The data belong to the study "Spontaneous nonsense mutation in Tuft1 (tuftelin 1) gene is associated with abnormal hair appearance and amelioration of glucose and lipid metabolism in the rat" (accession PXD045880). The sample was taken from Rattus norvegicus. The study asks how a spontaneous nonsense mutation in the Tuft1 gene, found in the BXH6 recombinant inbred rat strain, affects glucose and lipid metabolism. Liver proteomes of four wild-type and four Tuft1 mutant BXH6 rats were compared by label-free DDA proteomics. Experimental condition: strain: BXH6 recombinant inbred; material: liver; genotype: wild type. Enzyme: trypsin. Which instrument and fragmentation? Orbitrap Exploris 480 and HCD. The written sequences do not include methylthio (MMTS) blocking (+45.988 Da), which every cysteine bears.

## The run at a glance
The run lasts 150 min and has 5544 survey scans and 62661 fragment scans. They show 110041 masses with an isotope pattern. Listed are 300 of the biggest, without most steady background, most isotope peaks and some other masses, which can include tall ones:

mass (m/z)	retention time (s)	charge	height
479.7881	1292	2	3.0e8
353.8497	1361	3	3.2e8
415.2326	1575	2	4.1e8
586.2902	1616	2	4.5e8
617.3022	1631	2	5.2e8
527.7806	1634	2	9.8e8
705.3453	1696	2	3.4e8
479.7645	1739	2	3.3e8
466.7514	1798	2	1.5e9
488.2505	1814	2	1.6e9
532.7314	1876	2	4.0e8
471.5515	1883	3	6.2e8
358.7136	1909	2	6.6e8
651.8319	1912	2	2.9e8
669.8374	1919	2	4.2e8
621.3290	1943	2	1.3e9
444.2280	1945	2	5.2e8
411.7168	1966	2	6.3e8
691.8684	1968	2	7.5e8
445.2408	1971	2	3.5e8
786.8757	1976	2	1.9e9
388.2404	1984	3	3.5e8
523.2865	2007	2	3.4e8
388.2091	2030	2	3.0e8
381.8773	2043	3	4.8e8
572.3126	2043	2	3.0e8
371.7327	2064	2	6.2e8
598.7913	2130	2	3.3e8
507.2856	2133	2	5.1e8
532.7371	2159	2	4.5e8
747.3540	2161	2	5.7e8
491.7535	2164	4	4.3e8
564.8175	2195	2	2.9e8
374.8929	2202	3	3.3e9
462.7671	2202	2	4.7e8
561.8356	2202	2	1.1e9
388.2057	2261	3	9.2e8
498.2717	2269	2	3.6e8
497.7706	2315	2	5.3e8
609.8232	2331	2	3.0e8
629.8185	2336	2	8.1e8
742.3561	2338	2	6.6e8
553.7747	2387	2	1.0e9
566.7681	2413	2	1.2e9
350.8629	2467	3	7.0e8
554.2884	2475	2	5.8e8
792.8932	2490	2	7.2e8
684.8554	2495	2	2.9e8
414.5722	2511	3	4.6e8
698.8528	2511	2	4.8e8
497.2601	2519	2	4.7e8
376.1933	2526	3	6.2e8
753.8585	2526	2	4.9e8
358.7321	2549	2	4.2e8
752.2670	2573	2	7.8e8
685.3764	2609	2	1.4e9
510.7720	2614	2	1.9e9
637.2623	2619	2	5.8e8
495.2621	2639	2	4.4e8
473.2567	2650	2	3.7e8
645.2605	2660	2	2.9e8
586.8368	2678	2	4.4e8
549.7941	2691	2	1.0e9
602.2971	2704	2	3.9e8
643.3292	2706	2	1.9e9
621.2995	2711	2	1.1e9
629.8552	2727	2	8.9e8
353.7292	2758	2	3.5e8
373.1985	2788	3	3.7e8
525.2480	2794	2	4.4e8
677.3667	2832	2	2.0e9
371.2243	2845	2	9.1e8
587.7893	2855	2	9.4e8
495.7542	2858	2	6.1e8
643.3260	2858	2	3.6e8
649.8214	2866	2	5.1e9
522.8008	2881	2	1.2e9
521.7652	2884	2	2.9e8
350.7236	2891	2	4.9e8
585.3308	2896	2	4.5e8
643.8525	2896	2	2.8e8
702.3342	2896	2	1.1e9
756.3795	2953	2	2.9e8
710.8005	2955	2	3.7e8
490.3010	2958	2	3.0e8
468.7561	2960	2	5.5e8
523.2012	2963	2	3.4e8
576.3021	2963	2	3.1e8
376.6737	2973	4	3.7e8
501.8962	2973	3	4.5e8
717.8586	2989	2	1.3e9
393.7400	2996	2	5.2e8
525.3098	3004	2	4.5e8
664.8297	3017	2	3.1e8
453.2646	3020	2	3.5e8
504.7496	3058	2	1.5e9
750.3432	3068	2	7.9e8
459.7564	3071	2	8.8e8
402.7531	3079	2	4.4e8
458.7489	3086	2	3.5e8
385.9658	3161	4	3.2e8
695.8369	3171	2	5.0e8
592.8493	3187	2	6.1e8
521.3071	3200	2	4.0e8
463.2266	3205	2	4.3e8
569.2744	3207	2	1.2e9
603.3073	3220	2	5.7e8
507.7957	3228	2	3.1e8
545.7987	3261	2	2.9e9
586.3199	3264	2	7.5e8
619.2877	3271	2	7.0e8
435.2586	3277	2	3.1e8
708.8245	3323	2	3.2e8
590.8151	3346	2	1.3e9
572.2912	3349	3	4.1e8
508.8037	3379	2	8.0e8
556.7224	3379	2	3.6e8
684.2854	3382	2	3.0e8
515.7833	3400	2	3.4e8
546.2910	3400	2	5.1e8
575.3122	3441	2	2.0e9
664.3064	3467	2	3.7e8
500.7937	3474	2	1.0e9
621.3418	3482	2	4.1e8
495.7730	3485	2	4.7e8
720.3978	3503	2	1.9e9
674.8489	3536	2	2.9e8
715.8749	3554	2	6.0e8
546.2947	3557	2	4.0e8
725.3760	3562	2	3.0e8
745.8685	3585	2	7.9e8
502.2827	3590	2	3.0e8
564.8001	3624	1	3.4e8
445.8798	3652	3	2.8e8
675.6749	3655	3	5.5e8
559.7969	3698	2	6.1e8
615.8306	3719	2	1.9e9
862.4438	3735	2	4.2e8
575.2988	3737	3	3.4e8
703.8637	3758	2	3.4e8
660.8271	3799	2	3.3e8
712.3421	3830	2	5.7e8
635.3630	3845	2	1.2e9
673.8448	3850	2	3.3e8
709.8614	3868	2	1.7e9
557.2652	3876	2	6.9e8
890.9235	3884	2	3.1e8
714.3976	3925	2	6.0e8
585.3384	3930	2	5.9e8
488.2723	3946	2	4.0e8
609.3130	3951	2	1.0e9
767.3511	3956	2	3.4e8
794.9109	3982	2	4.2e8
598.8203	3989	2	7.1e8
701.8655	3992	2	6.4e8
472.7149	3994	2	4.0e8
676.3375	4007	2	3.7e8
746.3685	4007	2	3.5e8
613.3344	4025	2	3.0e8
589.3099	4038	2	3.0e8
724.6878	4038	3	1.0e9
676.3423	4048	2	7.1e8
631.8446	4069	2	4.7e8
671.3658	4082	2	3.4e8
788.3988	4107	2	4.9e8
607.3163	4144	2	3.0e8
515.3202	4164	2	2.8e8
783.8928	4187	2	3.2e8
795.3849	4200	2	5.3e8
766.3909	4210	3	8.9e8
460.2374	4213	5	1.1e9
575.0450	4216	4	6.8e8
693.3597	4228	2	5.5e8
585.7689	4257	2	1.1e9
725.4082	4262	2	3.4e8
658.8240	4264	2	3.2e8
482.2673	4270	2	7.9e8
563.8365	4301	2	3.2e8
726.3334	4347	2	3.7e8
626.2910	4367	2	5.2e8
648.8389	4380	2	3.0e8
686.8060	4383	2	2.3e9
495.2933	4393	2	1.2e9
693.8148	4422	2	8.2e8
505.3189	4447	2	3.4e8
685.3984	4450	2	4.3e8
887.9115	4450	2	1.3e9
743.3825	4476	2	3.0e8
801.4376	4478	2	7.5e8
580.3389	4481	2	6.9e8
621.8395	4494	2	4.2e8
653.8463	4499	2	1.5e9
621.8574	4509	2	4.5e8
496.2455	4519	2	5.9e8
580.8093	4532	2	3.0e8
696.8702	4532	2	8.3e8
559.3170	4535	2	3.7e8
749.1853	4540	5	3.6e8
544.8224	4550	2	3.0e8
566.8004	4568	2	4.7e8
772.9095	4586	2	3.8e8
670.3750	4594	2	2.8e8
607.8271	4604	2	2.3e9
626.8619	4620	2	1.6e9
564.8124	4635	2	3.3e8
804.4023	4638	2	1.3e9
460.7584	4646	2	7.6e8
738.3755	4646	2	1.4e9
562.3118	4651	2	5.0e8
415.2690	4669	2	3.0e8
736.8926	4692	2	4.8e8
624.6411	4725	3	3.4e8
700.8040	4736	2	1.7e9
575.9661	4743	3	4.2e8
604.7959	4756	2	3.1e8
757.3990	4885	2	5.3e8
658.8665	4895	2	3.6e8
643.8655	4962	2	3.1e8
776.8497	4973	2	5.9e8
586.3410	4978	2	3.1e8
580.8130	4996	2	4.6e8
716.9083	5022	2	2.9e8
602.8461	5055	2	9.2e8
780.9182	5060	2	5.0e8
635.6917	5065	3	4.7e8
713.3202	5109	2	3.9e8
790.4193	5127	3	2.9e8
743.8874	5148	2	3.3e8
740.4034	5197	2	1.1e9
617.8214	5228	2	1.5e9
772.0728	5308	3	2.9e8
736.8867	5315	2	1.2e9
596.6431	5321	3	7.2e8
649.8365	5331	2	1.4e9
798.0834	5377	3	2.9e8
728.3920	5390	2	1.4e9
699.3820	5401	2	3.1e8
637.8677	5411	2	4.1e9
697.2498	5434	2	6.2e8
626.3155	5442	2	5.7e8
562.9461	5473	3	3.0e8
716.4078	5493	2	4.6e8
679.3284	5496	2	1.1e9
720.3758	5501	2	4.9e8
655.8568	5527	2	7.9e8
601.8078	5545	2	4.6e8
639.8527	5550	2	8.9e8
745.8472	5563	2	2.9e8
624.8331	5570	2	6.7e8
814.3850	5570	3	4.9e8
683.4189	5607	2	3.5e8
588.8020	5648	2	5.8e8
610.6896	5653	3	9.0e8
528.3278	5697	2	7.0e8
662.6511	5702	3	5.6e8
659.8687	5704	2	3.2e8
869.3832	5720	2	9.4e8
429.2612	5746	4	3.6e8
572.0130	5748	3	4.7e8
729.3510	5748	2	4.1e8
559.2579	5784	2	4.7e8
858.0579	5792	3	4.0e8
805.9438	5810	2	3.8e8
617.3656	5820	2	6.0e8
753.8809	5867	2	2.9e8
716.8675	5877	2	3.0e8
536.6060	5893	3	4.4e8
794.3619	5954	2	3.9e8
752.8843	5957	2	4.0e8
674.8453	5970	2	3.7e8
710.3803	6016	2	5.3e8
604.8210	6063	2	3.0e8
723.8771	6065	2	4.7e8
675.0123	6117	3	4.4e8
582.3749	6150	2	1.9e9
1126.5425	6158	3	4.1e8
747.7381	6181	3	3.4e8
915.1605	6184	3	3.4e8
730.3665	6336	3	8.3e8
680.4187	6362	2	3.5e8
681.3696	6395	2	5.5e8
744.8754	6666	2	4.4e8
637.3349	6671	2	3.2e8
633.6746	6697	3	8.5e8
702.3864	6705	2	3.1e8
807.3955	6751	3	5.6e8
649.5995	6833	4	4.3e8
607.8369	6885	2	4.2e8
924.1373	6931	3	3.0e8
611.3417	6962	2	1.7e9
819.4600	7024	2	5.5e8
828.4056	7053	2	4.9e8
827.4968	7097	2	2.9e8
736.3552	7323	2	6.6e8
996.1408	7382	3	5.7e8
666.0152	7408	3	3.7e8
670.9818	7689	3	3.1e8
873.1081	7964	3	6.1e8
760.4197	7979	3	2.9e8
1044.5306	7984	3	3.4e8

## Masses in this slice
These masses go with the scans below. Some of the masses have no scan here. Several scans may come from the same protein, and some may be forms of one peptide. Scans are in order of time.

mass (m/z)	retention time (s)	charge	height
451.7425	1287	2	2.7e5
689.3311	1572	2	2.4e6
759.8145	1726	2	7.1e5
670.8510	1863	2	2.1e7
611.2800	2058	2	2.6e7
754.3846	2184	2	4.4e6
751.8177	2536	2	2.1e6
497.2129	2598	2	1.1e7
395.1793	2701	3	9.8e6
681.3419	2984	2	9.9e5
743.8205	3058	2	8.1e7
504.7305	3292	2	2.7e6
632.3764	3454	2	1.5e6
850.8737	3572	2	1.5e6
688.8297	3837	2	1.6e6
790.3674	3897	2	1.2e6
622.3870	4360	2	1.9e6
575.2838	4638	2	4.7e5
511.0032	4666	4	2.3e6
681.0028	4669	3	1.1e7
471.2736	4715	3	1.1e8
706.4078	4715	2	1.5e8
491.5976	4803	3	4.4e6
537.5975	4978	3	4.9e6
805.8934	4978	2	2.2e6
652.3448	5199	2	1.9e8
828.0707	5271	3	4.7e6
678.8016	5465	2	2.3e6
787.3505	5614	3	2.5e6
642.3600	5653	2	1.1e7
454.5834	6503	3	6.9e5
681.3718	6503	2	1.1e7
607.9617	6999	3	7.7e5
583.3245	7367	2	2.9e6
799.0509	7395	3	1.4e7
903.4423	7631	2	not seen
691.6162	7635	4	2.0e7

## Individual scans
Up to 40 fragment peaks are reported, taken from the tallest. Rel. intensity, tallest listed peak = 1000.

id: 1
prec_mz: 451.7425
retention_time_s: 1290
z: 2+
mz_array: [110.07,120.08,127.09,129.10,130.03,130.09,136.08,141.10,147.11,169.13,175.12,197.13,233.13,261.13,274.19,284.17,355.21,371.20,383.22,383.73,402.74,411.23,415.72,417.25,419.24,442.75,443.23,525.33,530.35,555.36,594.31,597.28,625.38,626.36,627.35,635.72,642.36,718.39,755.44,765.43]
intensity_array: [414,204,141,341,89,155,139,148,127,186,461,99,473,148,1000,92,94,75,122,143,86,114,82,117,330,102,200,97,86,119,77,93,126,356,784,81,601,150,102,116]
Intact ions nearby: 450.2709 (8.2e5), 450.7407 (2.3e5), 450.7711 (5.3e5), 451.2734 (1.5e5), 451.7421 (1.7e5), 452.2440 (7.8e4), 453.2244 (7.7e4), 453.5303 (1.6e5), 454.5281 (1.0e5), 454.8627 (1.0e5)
Peptide matches: {"M[+15.9949]LSALSHK": "very high"}
Interpreted peaks:
mz,ion
642.36,y6
233.13,a2
110.07,Imm-H
129.10,y1-H2O
443.23,precursor-NH3++
130.09,y1-NH3
261.13,b2
147.11,y1
755.44,y7
197.13,b2-CH4SO
284.17,y2
371.20,y3

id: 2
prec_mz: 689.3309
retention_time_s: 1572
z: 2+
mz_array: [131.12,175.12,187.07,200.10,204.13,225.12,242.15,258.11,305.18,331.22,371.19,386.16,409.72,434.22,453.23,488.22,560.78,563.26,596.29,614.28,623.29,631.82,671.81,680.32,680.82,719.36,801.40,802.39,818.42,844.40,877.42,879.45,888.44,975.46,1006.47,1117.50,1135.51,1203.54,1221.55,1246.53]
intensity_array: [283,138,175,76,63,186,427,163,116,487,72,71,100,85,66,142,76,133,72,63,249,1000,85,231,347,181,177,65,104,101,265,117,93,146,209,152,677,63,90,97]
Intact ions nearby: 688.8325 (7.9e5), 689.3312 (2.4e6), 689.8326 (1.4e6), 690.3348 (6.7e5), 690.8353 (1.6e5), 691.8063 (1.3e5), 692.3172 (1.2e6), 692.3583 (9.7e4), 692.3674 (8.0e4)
Peptide matches: {"DAAQSSPAFGDRR": "very high"}
Interpreted peaks:
mz,ion
631.82,y12++
331.22,y2
680.82,precursor-NH3++
680.32,precursor-H2O++
801.40,y7-NH3
187.07,b2
258.11,b3
975.46,y9-NH3
488.22,internal PAFGD
175.12,y1
818.42,y7
409.72,y7++
888.44,y8-NH3
200.10,internal AQ
560.78,y10++
596.29,y11++
386.16,b4
453.23,y8++
1203.54,b12

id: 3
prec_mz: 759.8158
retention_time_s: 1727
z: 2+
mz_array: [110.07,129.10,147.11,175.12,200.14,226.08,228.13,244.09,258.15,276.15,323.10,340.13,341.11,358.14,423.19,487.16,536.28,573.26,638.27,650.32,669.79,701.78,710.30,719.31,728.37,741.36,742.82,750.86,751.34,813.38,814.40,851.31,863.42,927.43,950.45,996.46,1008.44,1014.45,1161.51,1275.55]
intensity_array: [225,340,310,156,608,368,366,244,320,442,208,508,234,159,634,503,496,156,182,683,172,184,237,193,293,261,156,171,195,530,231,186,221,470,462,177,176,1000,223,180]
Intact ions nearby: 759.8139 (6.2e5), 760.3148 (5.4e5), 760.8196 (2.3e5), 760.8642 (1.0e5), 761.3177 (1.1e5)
Peptide matches: {"ENNM[+15.9949]SNYNLM[+15.9949]EK": "very high"}
Interpreted peaks:
mz,ion
1014.45,y8
650.32,y5
423.19,y3
200.14,internal NL-CO
813.38,y6
340.13,b3-H2O
487.16,b4-H2O
536.28,y4
927.43,y7
276.15,y2
226.08,b2-H2O
228.13,internal NL
129.10,y1-H2O
258.15,y2-H2O
147.11,y1
244.09,b2
341.11,b3-NH3
1161.51,y9
851.31,b7-H2O
638.27,y10++
1275.55,y10
996.46,y8-H2O
358.14,b3

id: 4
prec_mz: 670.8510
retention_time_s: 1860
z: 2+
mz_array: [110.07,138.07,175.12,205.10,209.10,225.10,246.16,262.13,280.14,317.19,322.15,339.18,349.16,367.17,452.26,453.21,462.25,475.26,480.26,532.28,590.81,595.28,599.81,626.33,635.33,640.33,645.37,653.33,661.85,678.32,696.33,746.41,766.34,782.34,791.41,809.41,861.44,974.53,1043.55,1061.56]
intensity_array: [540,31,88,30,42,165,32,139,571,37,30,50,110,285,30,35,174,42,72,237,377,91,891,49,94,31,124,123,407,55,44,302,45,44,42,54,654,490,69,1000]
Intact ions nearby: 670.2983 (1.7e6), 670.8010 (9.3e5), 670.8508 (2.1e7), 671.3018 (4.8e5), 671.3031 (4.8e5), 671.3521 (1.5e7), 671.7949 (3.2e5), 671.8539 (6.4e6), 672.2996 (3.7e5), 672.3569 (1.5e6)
Peptide matches: {"AAHSIDTLGSAAAR": "very high"}
Interpreted peaks:
mz,ion
1061.56,y11
599.81,y12++
861.44,y9
280.14,b3
110.07,Imm-H
974.53,y10
661.85,precursor-H2O++
590.81,y12-H2O++
746.41,y8
367.17,b4
532.28,y6
462.25,b5-H2O
225.10,internal HS
262.13,b3-H2O
645.37,y7
349.16,b4-H2O
635.33,y13++
595.28,b6
175.12,y1
480.26,b5
1043.55,y11-H2O
678.32,b7-H2O
809.41,b8
339.18,a4
626.33,y13-H2O++
696.33,b7
791.41,b8-H2O
209.10,internal AH
475.26,y5
317.19,y3
453.21,internal HSID
246.16,y2
452.26,a5

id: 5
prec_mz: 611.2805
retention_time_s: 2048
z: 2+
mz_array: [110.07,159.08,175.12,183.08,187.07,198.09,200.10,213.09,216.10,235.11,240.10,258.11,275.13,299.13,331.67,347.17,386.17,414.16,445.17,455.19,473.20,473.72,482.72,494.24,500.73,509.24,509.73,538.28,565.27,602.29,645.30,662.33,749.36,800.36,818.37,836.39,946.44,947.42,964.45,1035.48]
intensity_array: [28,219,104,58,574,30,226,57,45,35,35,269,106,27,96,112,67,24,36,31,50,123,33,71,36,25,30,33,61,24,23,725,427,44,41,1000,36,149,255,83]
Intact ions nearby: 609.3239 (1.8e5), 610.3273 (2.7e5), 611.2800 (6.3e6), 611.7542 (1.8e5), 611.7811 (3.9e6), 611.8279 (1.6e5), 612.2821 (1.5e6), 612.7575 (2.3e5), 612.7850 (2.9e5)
Relative to scan 2, this peptide measures about 156.10 Da lighter. The peaks in common include scan 2's b2, b3, b4 and y1. Shifted by that mass, divided by the ion's charge: scan 2's y7 to 662.33 (y6 here), y7++ to 331.67 (y6++ here), y10++ to 482.72 (y9++ here).
Peptide matches: {"DAAQSSPAFGDR": "very high"}
Interpreted peaks:
mz,ion
836.39,y8
662.33,y6
187.07,b2
749.36,y7
258.11,b3
964.45,y9
200.10,internal AQ
159.08,a2
947.42,y9-NH3
473.72,y9-H2O++
347.17,y3
175.12,y1
331.67,y6++
1035.48,y10
494.24,y4
386.17,b4
565.27,y5
473.20,b5
216.10,internal QS
818.37,y8-H2O
946.44,y9-H2O
240.10,b3-H2O
482.72,y9++
455.19,b5-H2O
509.73,y10-NH3++
198.09,internal QS-H2O
509.24,y10-H2O++
645.30,y6-NH3

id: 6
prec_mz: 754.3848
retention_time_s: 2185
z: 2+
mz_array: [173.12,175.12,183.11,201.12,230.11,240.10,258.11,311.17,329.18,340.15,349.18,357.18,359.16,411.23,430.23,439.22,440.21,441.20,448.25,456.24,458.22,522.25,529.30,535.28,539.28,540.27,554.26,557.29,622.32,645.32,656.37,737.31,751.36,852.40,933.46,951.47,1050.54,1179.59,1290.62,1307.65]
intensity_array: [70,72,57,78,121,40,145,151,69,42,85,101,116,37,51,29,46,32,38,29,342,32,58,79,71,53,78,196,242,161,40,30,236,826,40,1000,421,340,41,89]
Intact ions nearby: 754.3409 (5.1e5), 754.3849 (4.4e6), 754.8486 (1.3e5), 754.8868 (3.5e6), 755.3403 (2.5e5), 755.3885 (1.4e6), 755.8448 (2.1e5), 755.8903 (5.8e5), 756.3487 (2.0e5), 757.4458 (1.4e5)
Peptide matches: {"VTQEVVTESSVSSR": "very high"}
Interpreted peaks:
mz,ion
951.47,y9
852.40,y8
1050.54,y10
458.22,b4
1179.59,y11
622.32,y6
751.36,y7
557.29,b5
645.32,y12-H2O++
311.17,b3-H2O
258.11,internal QE
230.11,internal TQ
359.16,internal TQE
357.18,internal QEV
1307.65,y12
349.18,y3
535.28,y5
201.12,b2
539.28,b5-H2O
329.18,b3
529.30,a5
540.27,b5-NH3
430.23,a4
440.21,b4-H2O
1290.62,y12-NH3
240.10,internal QE-H2O
656.37,b6
933.46,y9-H2O
448.25,y4
441.20,b4-NH3
456.24,internal QEVV

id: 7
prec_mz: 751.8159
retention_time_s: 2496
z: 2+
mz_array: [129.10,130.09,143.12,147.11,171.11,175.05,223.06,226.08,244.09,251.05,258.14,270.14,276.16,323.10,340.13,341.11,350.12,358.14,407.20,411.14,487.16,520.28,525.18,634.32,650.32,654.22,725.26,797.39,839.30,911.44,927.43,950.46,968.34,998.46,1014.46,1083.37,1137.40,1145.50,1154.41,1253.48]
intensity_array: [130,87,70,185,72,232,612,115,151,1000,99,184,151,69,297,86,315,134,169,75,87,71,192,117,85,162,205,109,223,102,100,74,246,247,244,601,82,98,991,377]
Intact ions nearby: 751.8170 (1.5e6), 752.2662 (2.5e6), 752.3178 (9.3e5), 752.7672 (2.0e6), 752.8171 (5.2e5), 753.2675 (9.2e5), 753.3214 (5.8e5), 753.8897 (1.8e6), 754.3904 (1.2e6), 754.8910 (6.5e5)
Against scan 3, the neutral mass is about 16.00 Da lighter. Shared peaks include that scan's b2, b3, y1 and y2. Shifted by that mass: scan 3's y3 to 407.20, y4 to 520.28, y5 to 634.32, y6 to 797.39, y7 to 911.44.
Peptide matches: {"ENNM[+15.9949]SNYNLMEK": "very high"}
Interpreted peaks:
mz,ion
340.13,b3-H2O
998.46,y8
147.11,y1
407.20,y3
244.09,b2
276.16,y2
358.14,b3
129.10,y1-H2O
634.32,y5
226.08,b2-H2O
797.39,y6
911.44,y7
258.14,y2-H2O
1145.50,y9
130.09,y1-NH3
487.16,b4-H2O
341.11,b3-NH3
520.28,y4
Apparently also in the isolation window: TCVADENAENCDK, 2+, precursor 752.27. Ions: b2 251.05, b3 350.12, y3 411.14, y4 525.18, y5 654.22, y6 725.26, y7 839.30, y8 968.34, y9 1083.37, y10 1154.41, y11 1253.48

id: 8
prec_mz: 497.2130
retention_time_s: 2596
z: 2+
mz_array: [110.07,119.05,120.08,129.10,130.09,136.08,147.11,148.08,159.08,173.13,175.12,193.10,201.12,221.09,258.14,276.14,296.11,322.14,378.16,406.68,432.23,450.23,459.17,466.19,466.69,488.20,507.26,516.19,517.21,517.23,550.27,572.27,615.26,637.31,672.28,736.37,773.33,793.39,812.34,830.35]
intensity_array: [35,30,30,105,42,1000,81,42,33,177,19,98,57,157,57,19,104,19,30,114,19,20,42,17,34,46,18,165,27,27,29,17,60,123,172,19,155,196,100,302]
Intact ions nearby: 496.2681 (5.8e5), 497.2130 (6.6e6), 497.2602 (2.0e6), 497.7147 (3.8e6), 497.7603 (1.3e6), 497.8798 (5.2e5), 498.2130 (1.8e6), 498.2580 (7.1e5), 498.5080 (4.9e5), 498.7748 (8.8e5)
Peptide matches: {"YGTGVGYCK": "very high"}
Interpreted peaks:
mz,ion
136.08,Imm-Y
830.35,y8
672.28,y6
516.19,y4
221.09,b2
773.33,y7
406.68,y8-H2O++
129.10,y1-H2O
296.11,y2
812.34,y8-H2O
193.10,a2
147.11,y1
615.26,y5
258.14,internal TGV
488.20,precursor-H2O++
130.09,y1-NH3
459.17,y3
159.08,internal GT
378.16,y7-H2O++
322.14,b3

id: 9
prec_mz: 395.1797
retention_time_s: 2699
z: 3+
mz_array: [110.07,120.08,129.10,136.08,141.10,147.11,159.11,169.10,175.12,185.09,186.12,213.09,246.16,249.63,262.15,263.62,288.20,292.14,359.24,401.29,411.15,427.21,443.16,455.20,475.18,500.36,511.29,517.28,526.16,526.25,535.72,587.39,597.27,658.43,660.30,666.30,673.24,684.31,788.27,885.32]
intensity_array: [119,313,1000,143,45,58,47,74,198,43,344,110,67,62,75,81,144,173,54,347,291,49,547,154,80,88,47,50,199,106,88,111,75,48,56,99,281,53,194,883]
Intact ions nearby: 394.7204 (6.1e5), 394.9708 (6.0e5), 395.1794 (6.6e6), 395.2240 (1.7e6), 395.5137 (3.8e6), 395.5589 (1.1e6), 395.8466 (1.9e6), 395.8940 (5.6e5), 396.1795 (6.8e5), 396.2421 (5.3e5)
Peptide matches: {"LGKPDFDCSR": "very high"}
Interpreted peaks:
mz,ion
885.32,y7
443.16,y7++
186.12,internal GK
120.08,Imm-F
411.15,y3
673.24,y5
175.12,y1
788.27,y6
213.09,internal PD
535.72,y9++
475.18,internal PDFD
262.15,y2
511.29,b5
141.10,b3-H2O++
185.09,internal PD-CO

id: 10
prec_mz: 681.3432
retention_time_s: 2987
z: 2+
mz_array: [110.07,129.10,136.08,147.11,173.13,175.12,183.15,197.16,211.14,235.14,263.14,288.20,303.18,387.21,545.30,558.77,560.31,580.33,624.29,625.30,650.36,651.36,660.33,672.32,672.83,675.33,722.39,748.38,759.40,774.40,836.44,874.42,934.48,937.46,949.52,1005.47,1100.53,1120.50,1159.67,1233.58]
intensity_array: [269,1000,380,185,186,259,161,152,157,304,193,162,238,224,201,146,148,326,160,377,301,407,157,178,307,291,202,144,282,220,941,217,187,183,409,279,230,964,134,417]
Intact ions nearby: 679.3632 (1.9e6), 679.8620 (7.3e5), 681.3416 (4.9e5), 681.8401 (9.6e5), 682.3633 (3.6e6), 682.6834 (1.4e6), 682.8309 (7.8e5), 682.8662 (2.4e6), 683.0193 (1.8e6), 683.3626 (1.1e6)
Peptide matches: {"KIDMDVDIEQR": "very high"}
Interpreted peaks:
mz,ion
1120.50,y9
1233.58,y10
672.83,precursor-NH3++
759.40,y6
1005.47,y8
175.12,y1
303.18,y2
874.42,y7
545.30,y4
660.33,y5

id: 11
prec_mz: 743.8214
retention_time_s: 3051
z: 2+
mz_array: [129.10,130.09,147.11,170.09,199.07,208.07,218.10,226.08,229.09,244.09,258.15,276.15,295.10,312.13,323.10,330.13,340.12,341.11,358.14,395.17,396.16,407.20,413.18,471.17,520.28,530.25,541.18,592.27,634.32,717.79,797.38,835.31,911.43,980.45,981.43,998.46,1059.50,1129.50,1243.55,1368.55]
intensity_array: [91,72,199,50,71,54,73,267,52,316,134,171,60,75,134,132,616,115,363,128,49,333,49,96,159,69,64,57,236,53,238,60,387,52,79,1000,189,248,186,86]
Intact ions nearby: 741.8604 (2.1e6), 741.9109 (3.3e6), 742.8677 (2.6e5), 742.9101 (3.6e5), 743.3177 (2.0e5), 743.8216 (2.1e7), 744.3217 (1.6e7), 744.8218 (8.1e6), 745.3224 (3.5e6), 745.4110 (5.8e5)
Relative to scan 7, the neutral mass is about 15.99 Da lighter. Recurring here: that scan's y1, y2, y3, y4, y5, y6, y7 and y8. Shifted by that mass: that scan's y9 to 1129.50.
Peptide matches: {"ENNMSNYNLMEK": "very high"}
Interpreted peaks:
mz,ion
998.46,y8
340.12,b3-H2O
911.43,y7
358.14,b3
407.20,y3
244.09,b2
226.08,b2-H2O
1129.50,y9
797.38,y6
634.32,y5
147.11,y1
1243.55,y10
276.15,y2
520.28,y4
258.15,y2-H2O
341.11,b3-NH3
471.17,b4-H2O
129.10,y1-H2O
981.43,y8-NH3
130.09,y1-NH3
229.09,internal NN
980.45,y8-H2O

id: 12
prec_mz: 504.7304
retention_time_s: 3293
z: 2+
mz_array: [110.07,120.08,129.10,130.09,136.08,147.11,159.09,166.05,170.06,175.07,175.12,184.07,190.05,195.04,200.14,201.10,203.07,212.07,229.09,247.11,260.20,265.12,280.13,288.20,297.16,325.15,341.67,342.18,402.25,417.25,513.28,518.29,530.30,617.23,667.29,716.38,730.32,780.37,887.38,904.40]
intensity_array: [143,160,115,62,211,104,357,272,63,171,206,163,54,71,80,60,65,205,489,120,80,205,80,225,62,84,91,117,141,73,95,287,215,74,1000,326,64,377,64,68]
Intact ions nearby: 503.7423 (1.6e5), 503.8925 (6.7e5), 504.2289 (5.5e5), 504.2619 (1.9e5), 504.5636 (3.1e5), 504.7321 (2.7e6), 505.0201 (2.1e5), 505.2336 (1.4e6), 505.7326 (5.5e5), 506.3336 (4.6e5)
Peptide matches: {"NNICTEIR": "high"}
Interpreted peaks:
mz,ion
667.29,y5
229.09,b2
780.37,y6
518.29,y4
288.20,y2
175.12,y1
212.07,b2-NH3
342.18,b3
325.15,b3-NH3
417.25,y3
201.10,a2

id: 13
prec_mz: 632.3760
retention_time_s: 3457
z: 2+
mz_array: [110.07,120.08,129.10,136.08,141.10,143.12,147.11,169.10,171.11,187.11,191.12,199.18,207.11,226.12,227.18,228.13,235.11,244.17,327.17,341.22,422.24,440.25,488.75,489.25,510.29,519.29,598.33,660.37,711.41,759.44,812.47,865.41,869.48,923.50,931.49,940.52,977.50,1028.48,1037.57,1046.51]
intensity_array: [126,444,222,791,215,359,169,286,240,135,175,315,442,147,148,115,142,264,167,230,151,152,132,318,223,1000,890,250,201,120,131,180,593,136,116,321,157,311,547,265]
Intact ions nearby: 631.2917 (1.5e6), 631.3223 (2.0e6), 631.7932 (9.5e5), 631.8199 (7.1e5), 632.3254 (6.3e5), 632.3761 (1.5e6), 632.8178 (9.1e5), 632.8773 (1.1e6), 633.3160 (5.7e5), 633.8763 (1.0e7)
Peptide matches: {"ILPAGTLPTQPR": "very high"}
Interpreted peaks:
mz,ion
519.29,y10++
598.33,y5
869.48,y8
1037.57,y10
940.52,y9
199.18,a2
510.29,y10-H2O++
711.41,y6
327.17,internal PTQ
440.25,internal LPTQ
227.18,b2
226.12,internal PAG
923.50,y9-NH3
812.47,y7

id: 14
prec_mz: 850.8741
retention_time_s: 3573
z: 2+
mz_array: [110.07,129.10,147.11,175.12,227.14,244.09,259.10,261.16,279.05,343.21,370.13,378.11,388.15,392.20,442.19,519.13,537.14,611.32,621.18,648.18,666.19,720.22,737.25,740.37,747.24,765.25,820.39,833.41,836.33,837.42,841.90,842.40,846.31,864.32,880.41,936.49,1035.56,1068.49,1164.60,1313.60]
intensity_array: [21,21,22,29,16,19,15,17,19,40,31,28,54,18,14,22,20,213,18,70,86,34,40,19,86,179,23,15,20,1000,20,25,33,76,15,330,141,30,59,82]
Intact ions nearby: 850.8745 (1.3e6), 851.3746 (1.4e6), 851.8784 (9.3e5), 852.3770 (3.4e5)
Peptide matches: {"SGGGECEVVPEPGNPAR": "very high"}
Interpreted peaks:
mz,ion
837.42,y8
936.49,y9
611.32,y6
765.25,b8
1035.56,y10
747.24,b8-H2O
666.19,b7
1313.60,y12
864.32,b9
648.18,b7-H2O
1164.60,y11
388.15,b5
737.25,a8
343.21,y3
846.31,b9-H2O
370.13,b5-H2O
175.12,y1
378.11,internal CEV
820.39,y8-NH3
519.13,b6-H2O
836.33,a9
537.14,b6
279.05,internal EC
244.09,internal GGE
740.37,y7
259.10,b4

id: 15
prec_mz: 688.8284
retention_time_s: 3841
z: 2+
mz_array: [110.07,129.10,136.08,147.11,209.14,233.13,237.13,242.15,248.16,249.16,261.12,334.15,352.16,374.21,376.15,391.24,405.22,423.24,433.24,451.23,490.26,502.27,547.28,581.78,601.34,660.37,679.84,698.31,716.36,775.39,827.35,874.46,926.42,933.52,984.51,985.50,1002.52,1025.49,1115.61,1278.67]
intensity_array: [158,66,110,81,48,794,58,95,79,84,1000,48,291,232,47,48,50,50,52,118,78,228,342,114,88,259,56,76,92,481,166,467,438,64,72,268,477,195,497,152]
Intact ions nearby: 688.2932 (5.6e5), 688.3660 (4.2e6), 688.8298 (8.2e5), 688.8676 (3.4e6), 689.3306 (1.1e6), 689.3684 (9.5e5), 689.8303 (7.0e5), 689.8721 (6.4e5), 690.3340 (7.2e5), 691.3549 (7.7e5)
Peptide matches: {"VDHVVEVCFQR": "very high"}
Interpreted peaks:
mz,ion
926.42,y7
352.16,b3
1025.49,y8
827.35,y6
110.07,Imm-H
451.23,b4
581.78,y9++
698.31,y5
423.24,a4
334.15,b3-H2O

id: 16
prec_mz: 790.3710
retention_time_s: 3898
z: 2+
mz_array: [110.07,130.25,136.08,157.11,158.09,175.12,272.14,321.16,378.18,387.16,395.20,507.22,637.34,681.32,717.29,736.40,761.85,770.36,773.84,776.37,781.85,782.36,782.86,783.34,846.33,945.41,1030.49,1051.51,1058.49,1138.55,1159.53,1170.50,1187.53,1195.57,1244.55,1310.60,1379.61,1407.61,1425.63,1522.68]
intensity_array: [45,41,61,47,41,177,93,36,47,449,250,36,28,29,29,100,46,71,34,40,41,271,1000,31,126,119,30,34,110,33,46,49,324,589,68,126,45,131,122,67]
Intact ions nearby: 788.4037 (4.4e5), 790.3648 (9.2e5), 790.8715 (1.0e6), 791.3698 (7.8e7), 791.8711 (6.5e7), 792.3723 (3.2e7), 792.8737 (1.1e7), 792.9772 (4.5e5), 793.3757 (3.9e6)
Peptide matches: {"AFHQTCPNFVIEK": "low"}
Interpreted peaks:
mz,ion
110.07,Imm-H
781.85,precursor-NH3++
681.32,y11++

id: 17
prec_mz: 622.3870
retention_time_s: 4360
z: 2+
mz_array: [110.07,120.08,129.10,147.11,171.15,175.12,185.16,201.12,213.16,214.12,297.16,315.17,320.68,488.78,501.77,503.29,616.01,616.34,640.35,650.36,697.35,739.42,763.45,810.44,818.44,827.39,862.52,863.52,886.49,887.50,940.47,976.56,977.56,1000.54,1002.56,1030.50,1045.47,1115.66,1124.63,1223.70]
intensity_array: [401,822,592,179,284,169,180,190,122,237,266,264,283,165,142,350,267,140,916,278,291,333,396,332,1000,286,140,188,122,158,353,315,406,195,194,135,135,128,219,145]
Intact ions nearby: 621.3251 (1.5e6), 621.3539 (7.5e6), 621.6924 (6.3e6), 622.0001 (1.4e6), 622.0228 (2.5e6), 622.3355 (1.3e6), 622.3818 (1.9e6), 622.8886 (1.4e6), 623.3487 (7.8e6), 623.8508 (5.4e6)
Peptide matches: {"KLDLSILVTNK": "low", "KTLVGRIGPFR": "very low"}
Interpreted peaks under the best match:
mz,ion
129.10,y1-H2O
147.11,y1
1115.66,y10
Apparently also in the isolation window: APIRPDIVNFVHTNLR, 3+, precursor 621.35. Ions: y1 175.12, y4 503.29, y5 640.35, b6 650.36, y6 739.42, b7 763.45, b8 862.52, y7 886.49, b9 976.56

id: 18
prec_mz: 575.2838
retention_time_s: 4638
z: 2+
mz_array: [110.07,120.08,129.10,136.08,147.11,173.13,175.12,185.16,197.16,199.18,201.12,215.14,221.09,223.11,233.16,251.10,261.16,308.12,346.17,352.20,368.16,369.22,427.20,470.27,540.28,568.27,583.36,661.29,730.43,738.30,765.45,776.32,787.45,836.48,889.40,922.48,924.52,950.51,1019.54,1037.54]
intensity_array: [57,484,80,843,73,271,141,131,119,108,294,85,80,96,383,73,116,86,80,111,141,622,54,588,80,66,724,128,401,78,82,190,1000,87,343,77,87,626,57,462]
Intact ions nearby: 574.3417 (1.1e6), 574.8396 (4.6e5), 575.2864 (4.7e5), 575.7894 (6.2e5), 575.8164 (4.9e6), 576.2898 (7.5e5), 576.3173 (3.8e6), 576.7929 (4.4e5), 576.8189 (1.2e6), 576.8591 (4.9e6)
Peptide matches: {"FIIDCISHR": "very high"}
Interpreted peaks:
mz,ion
120.08,Imm-F
233.16,a2
889.40,y7
776.32,y6
175.12,y1
661.29,y5
261.16,b2
110.07,Imm-H
Apparently also in the isolation window: LSYGFLTPPR, 2+, precursor 575.82. Ions: b2 201.12, y3 369.22, y4 470.27, b5 568.27, y5 583.36, y6 730.43, y7 787.45, y8 950.51, y9 1037.54

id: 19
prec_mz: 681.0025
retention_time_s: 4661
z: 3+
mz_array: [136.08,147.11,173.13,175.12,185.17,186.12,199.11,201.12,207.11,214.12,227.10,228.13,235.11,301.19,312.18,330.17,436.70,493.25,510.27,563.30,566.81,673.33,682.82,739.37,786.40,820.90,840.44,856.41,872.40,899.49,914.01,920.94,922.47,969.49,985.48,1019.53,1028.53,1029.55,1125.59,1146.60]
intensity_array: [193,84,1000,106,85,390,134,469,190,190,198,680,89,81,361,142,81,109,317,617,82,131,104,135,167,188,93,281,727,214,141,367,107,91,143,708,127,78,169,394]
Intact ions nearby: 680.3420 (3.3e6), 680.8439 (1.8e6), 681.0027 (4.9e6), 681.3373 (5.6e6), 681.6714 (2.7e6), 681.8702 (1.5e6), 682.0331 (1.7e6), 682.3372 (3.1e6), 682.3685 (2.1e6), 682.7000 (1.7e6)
Peptide matches: {"SLEAYLNQHLPGFGSDHR": "very high"}
Interpreted peaks:
mz,ion
173.13,a2
872.40,y8
228.13,internal LN
201.12,b2
920.94,y16++
312.18,y2
856.41,y15++
136.08,Imm-Y
207.11,internal AY-CO
820.90,y14++
985.48,y9
330.17,b3
739.37,y13++
493.25,y9++
175.12,y1
682.82,y12++
235.11,internal AY
436.70,y8++

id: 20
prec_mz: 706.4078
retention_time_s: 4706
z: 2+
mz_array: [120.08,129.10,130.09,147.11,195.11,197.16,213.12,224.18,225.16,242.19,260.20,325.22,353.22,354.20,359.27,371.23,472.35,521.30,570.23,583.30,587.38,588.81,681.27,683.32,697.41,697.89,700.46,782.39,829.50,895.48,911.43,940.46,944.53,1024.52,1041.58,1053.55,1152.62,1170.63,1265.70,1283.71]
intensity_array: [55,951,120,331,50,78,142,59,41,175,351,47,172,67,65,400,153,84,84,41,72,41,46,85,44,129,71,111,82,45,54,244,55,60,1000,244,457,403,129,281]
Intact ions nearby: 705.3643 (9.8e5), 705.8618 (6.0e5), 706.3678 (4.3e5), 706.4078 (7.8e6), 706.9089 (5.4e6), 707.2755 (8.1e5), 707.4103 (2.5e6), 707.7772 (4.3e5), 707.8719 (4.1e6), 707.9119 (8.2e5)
Peptide matches: {"KLEPDELDLVLK": "very high"}
Interpreted peaks:
mz,ion
1041.58,y9
129.10,y1-H2O
1152.62,b10
1170.63,y10
371.23,b3
260.20,y2
147.11,y1
1283.71,y11
940.46,b8
1053.55,b9
242.19,b2
353.22,b3-H2O
472.35,y4
1265.70,b11
697.89,precursor-NH3++
130.09,y1-NH3
683.32,internal PDELDL
521.30,y9++
829.50,y7
587.38,y5
700.46,y6
354.20,b3-NH3
359.27,y3
224.18,b2-H2O
944.53,y8
697.41,precursor-H2O++
583.30,b5
225.16,b2-NH3

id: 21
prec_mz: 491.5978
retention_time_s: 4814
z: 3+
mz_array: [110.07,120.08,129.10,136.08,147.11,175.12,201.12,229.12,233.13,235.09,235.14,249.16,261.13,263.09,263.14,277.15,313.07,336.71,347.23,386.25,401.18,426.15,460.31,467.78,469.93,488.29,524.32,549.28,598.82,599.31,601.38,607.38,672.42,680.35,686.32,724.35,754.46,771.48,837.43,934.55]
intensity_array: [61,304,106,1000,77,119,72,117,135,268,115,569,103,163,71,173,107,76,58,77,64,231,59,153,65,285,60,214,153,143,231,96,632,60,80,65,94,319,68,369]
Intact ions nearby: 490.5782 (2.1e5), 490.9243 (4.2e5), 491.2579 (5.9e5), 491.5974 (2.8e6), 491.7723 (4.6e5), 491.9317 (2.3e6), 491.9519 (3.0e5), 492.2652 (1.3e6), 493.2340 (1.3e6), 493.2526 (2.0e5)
Peptide matches: {"LYCIYVAIGQKR": "very high"}
Interpreted peaks:
mz,ion
136.08,Imm-Y
672.42,y6
249.16,a2
934.55,y8
771.48,y7
488.29,y4
235.09,internal CI-CO
426.15,b3
601.38,y5
277.15,b2
263.09,internal CI
467.78,y8++
598.82,y10++
175.12,y1
235.14,internal YV-CO
313.07,internal YC
754.46,y7-NH3
386.25,y7++
336.71,y6++
263.14,internal YV
680.35,y11++
524.32,y9++

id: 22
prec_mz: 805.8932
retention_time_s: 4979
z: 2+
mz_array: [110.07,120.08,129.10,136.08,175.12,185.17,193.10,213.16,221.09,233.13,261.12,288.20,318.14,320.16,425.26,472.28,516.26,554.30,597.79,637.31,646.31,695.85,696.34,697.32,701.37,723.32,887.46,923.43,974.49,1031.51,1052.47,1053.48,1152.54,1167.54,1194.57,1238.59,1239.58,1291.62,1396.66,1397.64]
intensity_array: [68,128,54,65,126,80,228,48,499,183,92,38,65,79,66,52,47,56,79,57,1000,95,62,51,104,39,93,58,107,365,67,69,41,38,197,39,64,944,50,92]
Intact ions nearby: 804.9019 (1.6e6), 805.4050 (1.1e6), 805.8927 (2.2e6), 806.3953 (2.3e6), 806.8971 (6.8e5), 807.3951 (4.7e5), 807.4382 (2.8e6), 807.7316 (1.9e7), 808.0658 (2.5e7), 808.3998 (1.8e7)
Peptide matches: {"GYVPYGSWFEHIR": "very high"}
Interpreted peaks:
mz,ion
646.31,y10++
1291.62,y10
221.09,b2
1031.51,y8
193.10,a2
1194.57,y9
233.13,internal PY-CO
120.08,Imm-F
175.12,y1
974.49,y7
701.37,y5
695.85,y11++
887.46,y6
261.12,internal PY
320.16,b3
597.79,y9++
110.07,Imm-H
425.26,y3
318.14,internal PYG
136.08,Imm-Y
554.30,y4
516.26,y8++
288.20,y2

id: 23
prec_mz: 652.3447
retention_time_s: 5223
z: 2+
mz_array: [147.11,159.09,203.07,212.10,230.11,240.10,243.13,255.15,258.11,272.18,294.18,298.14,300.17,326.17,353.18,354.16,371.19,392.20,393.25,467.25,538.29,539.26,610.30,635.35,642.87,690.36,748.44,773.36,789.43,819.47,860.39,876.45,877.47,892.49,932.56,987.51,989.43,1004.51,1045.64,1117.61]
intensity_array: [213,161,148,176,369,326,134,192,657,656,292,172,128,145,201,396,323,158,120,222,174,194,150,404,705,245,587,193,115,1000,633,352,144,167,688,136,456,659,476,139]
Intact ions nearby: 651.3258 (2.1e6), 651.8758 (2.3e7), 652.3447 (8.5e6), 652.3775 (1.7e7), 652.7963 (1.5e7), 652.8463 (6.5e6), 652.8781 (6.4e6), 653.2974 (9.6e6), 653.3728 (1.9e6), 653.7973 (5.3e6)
Peptide matches: {"WIQSVTIWDR": "very high"}
Interpreted peaks:
mz,ion
1004.51,y8
272.18,a2
876.45,y7
690.36,y5
159.09,Imm-W
1117.61,y9
300.17,b2
789.43,y6
Apparently also in the isolation window: QEILAINQVFK, 2+, precursor 651.88. Ions: y1 147.11, b2 258.11, y2 294.18, b3 371.19, y3 393.25, y5 635.35, y6 748.44, y7 819.47, y8 932.56, y9 1045.64

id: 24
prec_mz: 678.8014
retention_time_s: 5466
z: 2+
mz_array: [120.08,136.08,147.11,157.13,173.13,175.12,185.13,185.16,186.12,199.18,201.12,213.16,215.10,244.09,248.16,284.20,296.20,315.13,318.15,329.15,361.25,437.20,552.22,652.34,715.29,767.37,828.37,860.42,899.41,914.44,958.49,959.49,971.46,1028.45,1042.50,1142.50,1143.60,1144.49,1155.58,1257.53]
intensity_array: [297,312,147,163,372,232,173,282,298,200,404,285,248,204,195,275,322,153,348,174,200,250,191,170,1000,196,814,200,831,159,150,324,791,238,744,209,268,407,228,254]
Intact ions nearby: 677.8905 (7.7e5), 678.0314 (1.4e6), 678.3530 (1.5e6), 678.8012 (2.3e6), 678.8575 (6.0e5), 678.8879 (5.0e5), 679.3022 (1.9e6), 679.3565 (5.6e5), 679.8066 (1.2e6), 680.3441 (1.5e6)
Peptide matches: {"VDNEAIYDICR": "very high"}
Interpreted peaks:
mz,ion
715.29,y5
899.41,y7
828.37,y6
136.08,Imm-Y
1257.53,y10
437.20,y3
215.10,b2
1028.45,y8
175.12,y1
1142.50,y9
552.22,y4
329.15,b3
315.13,internal NEA

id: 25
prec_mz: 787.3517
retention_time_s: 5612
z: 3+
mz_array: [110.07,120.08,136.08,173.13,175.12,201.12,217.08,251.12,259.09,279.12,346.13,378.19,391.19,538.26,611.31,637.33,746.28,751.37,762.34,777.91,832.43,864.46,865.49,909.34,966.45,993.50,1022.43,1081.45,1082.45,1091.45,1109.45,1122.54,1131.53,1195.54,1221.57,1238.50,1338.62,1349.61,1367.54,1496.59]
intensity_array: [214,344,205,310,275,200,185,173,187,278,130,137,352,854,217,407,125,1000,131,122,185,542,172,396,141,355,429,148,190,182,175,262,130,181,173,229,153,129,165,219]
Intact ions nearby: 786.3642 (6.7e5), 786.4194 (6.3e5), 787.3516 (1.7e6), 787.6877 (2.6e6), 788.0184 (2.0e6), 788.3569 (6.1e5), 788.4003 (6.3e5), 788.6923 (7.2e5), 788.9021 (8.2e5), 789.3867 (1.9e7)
Peptide matches: {"TVMAHGCYLSEEELNVFSER": "very high"}
Interpreted peaks:
mz,ion
751.37,y6
538.26,y4
864.46,y7
1022.43,b9
637.33,y5
909.34,b8
993.50,y8
391.19,y3
120.08,Imm-F
173.13,a2
175.12,y1
1122.54,y9
1238.50,b11
1496.59,b13
110.07,Imm-H
136.08,Imm-Y
201.12,b2
259.09,internal EE
217.08,internal SE
1091.45,b10-H2O
1109.45,b10
1367.54,b12
1338.62,y11
346.13,internal SEE
746.28,b7

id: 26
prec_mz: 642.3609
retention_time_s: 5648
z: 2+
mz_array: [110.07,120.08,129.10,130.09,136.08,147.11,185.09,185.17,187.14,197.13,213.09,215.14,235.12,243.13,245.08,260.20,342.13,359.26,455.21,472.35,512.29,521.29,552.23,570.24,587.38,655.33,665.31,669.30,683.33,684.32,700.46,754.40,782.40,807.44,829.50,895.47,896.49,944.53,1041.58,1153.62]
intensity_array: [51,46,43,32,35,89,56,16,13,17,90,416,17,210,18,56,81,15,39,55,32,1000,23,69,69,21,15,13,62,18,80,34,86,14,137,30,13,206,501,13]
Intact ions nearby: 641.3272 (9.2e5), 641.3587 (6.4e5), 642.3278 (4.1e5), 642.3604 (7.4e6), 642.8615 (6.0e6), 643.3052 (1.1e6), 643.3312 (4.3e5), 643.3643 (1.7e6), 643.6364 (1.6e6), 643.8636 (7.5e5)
Compared with scan 20, this peptide measures about 128.09 Da lighter. Recurring here: scan 20's y3, y4, y5, y6, y7, y8, y9 and y9++. Shifted by that mass: scan 20's b3 to 243.13 (b2 here), b5 to 455.21 (b4 here).
Peptide matches: {"LEPDELDLVLK": "very high"}
Interpreted peaks:
mz,ion
521.29,y9++
1041.58,y9
215.14,a2
243.13,b2
944.53,y8
829.50,y7
213.09,internal PD
147.11,y1
342.13,internal EPD
700.46,y6
587.38,y5
570.24,internal PDELD
683.33,internal PDELDL
185.09,internal PD-CO
260.20,y2
472.35,y4
129.10,y1-H2O
455.21,b4
130.09,y1-NH3
512.29,y9-H2O++
245.08,internal DE
359.26,y3

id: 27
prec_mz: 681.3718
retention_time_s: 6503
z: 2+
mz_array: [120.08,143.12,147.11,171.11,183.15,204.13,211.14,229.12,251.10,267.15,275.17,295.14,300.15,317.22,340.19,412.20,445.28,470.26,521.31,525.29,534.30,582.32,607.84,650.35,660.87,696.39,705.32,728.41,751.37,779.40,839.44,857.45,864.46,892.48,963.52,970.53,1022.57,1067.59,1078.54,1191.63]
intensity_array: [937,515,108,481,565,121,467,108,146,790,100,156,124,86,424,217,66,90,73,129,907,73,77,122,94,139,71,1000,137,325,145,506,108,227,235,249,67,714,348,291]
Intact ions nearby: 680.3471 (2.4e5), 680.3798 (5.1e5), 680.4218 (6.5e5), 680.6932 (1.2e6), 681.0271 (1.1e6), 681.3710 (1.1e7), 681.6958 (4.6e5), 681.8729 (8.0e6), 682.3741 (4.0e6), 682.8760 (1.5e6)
Peptide matches: {"AVLDAIEEFVQK": "very high"}
Interpreted peaks:
mz,ion
120.08,Imm-F
143.12,a2
171.11,b2
1078.54,y9
779.40,y6
1191.63,y10
963.52,y8
892.48,y7
300.15,internal LDA
650.35,y5
147.11,y1
275.17,y2
470.26,b5
521.31,y4
Apparently also in the isolation window: FFPLEPWQIGK, 2+, precursor 681.37. Ions: y2 204.13, b2 295.14, y3 317.22, y4 445.28, y6 728.41, y7 857.45, y8 970.53, y9 1067.59

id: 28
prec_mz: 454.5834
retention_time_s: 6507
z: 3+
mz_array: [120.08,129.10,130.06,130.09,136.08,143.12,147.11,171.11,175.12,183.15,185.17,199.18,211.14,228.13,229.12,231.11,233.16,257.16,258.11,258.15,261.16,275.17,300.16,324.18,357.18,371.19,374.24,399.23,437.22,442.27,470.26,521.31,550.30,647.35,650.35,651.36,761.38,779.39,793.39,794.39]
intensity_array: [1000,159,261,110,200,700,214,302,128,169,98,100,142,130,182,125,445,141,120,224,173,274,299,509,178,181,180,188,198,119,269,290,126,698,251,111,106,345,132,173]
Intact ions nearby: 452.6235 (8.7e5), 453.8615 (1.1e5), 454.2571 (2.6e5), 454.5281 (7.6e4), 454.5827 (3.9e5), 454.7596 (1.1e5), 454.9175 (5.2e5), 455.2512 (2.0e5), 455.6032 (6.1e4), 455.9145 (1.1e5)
The same neutral mass as scan 27, in a different charge state and at about the same time. Recurring here: scan 27's b2, b5, y1, y2, y4, y5 and y6.
Peptide matches: {"AVLDAIEEFVQK": "very high"}
Interpreted peaks:
mz,ion
120.08,Imm-F
143.12,a2
779.39,y6
171.11,b2
300.16,internal LDA
521.31,y4
275.17,y2
470.26,b5
650.35,y5
258.15,y2-NH3
147.11,y1
399.23,b4
229.12,internal LD
374.24,y3
261.16,y4++
129.10,y1-H2O
257.16,y2-H2O
228.13,internal VQ
442.27,a5
130.09,y1-NH3
761.38,y6-H2O

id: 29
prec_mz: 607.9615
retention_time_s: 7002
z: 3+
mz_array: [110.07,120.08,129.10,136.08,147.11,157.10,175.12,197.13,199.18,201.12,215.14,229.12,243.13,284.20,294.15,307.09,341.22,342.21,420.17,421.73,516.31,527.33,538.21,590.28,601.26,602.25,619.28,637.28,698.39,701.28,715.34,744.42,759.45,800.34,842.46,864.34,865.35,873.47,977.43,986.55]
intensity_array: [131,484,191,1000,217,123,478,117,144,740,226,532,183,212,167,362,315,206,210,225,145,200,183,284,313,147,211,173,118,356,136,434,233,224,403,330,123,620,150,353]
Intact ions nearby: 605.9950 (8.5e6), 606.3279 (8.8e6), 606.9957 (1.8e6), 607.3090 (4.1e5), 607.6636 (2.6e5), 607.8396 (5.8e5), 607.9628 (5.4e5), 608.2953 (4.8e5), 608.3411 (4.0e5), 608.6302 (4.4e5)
Peptide matches: {"ELDNFLLLYYEDM[+15.9949]K": "very high"}
Interpreted peaks:
mz,ion
136.08,Imm-Y
120.08,Imm-F
701.28,y5
864.34,y6
601.26,b5-H2O
215.14,a2
800.34,y6-CH4SO
147.11,y1
619.28,b5
129.10,y1-H2O
538.21,y4
243.13,b2
637.28,y5-CH4SO
294.15,y2
977.43,y7
602.25,b5-NH3
715.34,b6-NH3

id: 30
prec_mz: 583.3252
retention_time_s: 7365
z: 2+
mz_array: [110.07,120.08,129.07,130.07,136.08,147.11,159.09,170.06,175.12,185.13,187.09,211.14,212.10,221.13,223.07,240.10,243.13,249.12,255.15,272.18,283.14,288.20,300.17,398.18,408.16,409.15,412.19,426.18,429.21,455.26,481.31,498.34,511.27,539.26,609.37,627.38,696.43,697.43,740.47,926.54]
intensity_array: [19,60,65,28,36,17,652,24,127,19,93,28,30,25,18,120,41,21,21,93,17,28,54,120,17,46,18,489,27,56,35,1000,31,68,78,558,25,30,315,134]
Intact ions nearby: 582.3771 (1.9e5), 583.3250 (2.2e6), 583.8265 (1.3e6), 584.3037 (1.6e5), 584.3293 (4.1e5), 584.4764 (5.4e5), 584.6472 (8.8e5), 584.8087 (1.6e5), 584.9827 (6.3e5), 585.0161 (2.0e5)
Peptide matches: {"[-17.0265]-QQWLEPLLR": "very high"}
Interpreted peaks:
mz,ion
498.34,y4
159.09,Imm-W
627.38,y5
426.18,b3
740.47,y6
926.54,y7
175.12,y1
240.10,b2
398.18,a3
272.18,internal WL-CO
609.37,y5-H2O
539.26,b4
455.26,y7-NH3++
300.17,internal WL
409.15,b3-NH3
243.13,internal LE
481.31,y4-NH3
511.27,a4
212.10,a2
211.14,internal PL
288.20,y2
429.21,internal WLE
223.07,b2-NH3
408.16,b3-H2O

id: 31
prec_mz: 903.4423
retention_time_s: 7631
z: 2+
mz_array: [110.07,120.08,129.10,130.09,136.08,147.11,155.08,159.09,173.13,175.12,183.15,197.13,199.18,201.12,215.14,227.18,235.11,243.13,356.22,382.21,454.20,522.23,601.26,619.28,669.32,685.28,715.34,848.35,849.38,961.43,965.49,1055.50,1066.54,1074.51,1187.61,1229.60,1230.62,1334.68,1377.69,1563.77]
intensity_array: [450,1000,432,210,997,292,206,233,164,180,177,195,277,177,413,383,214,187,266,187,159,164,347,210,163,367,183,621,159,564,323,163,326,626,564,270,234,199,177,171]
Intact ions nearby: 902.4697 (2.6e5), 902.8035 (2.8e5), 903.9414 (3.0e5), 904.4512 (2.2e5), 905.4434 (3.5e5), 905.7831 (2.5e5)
Compared with scan 29, the neutral mass is about 15.99 Da lighter. Recurring here: scan 29's b2, b5 and y1. Shifted by that mass: scan 29's y4 to 522.23, y5 to 685.28, y6 to 848.35, y7 to 961.43.
Peptide matches: {"ELDNFLLLYYEDMK": "very high"}
Interpreted peaks:
mz,ion
120.08,Imm-F
136.08,Imm-Y
1074.51,y8
848.35,y6
961.43,y7
1187.61,y9
129.10,y1-H2O
215.14,a2
227.18,internal LL
685.28,y5
601.26,b5-H2O
147.11,y1
199.18,internal LL-CO
130.09,y1-NH3
619.28,b5
1334.68,y10
243.13,b2
715.34,b6-NH3
1563.77,y12
522.23,y4
454.20,b4-H2O

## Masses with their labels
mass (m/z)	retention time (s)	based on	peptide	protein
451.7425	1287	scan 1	M[+15.9949]LSALSHK	Parp14
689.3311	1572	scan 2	DAAQSSPAFGDRR	Alad
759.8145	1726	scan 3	ENNM[+15.9949]SNYNLM[+15.9949]EK	Sult2a6
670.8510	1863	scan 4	AAHSIDTLGSAAAR	Acad11
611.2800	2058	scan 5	DAAQSSPAFGDR	Alad
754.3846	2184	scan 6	VTQEVVTESSVSSR	Dsg2
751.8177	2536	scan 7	ENNM[+15.9949]SNYNLMEK	Sult2a6
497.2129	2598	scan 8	YGTGVGYCK	Acad11
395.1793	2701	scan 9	LGKPDFDCSR	Gfer
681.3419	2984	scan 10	KIDMDVDIEQR	Dsg2
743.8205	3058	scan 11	ENNMSNYNLMEK	Sult2a6
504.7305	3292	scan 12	NNICTEIR	Adh6
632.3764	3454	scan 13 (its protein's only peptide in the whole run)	ILPAGTLPTQPR	Irf9 (rests on one peptide)
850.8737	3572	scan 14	SGGGECEVVPEPGNPAR	Parp14
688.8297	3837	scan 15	VDHVVEVCFQR	Cul4a
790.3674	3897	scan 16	AFHQTCPNFVIEK (uncertain)	Parp14, if the peptide is right
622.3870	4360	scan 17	KLDLSILVTNK (uncertain)	Dsg2, if the peptide is right
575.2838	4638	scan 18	FIIDCISHR	Parp14
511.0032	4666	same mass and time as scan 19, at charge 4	SLEAYLNQHLPGFGSDHR	Acad11
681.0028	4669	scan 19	SLEAYLNQHLPGFGSDHR	Acad11
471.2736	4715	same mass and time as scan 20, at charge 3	KLEPDELDLVLK	Sult2a6 (or a close relative)
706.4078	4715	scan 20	KLEPDELDLVLK	Sult2a6 (or a close relative)
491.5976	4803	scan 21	LYCIYVAIGQKR	Atp5f1a
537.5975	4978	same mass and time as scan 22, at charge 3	GYVPYGSWFEHIR	Sult2a6
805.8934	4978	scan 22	GYVPYGSWFEHIR	Sult2a6
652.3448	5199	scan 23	WIQSVTIWDR	Sult2a6 (or a close relative)
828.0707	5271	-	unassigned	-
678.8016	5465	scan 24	VDNEAIYDICR	Tuba1c (or a close relative)
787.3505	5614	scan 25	TVMAHGCYLSEEELNVFSER	Gda
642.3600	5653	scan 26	LEPDELDLVLK	Sult2a6 (or a close relative)
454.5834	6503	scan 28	AVLDAIEEFVQK	Parp14
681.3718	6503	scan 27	AVLDAIEEFVQK	Parp14
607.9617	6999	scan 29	ELDNFLLLYYEDM[+15.9949]K	Sult2a6
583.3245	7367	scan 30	[-17.0265]-QQWLEPLLR	Acad11
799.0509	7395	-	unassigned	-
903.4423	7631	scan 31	ELDNFLLLYYEDMK	Sult2a6
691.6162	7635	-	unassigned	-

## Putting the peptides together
- Scans 1, 14, 18, 27 and 28: 4 peptides of Poly [ADP-ribose] polymerase (Parp14, F1LZ05). These scans cover residues 37-53, 200-208, 585-592 and 1332-1343 of its 1787 residues. Scan 16 may belong here too.
- Scans 2 and 5: 2 peptides of Delta-aminolevulinic acid dehydratase (Alad, P06214). These scans cover residues 210-222 of its 330 residues.
- Scans 3, 7, 11, 20, 22, 23, 26, 29 and 31: 6 peptides of Sulfotransferase 2A6 (Sult2a6, P22789). These scans cover residues 64-73, 155-167, 174-187, 204-215 and 224-235 of its 284 residues. 3 of the peptides could also come from a close relative.
- Scans 4, 8, 19 and 30: 4 peptides of Acyl-CoA dehydrogenase family member 11 (Acad11, B3DMA2). These scans cover residues 22-39, 167-175, 488-496 and 690-703 of its 779 residues.
- Scans 6 and 10: 2 peptides of Desmoglein 2 (Dsg2, A0A8I6AG90). These scans cover residues 857-867 and 915-928 of its 1131 residues. Scan 17 may belong here too.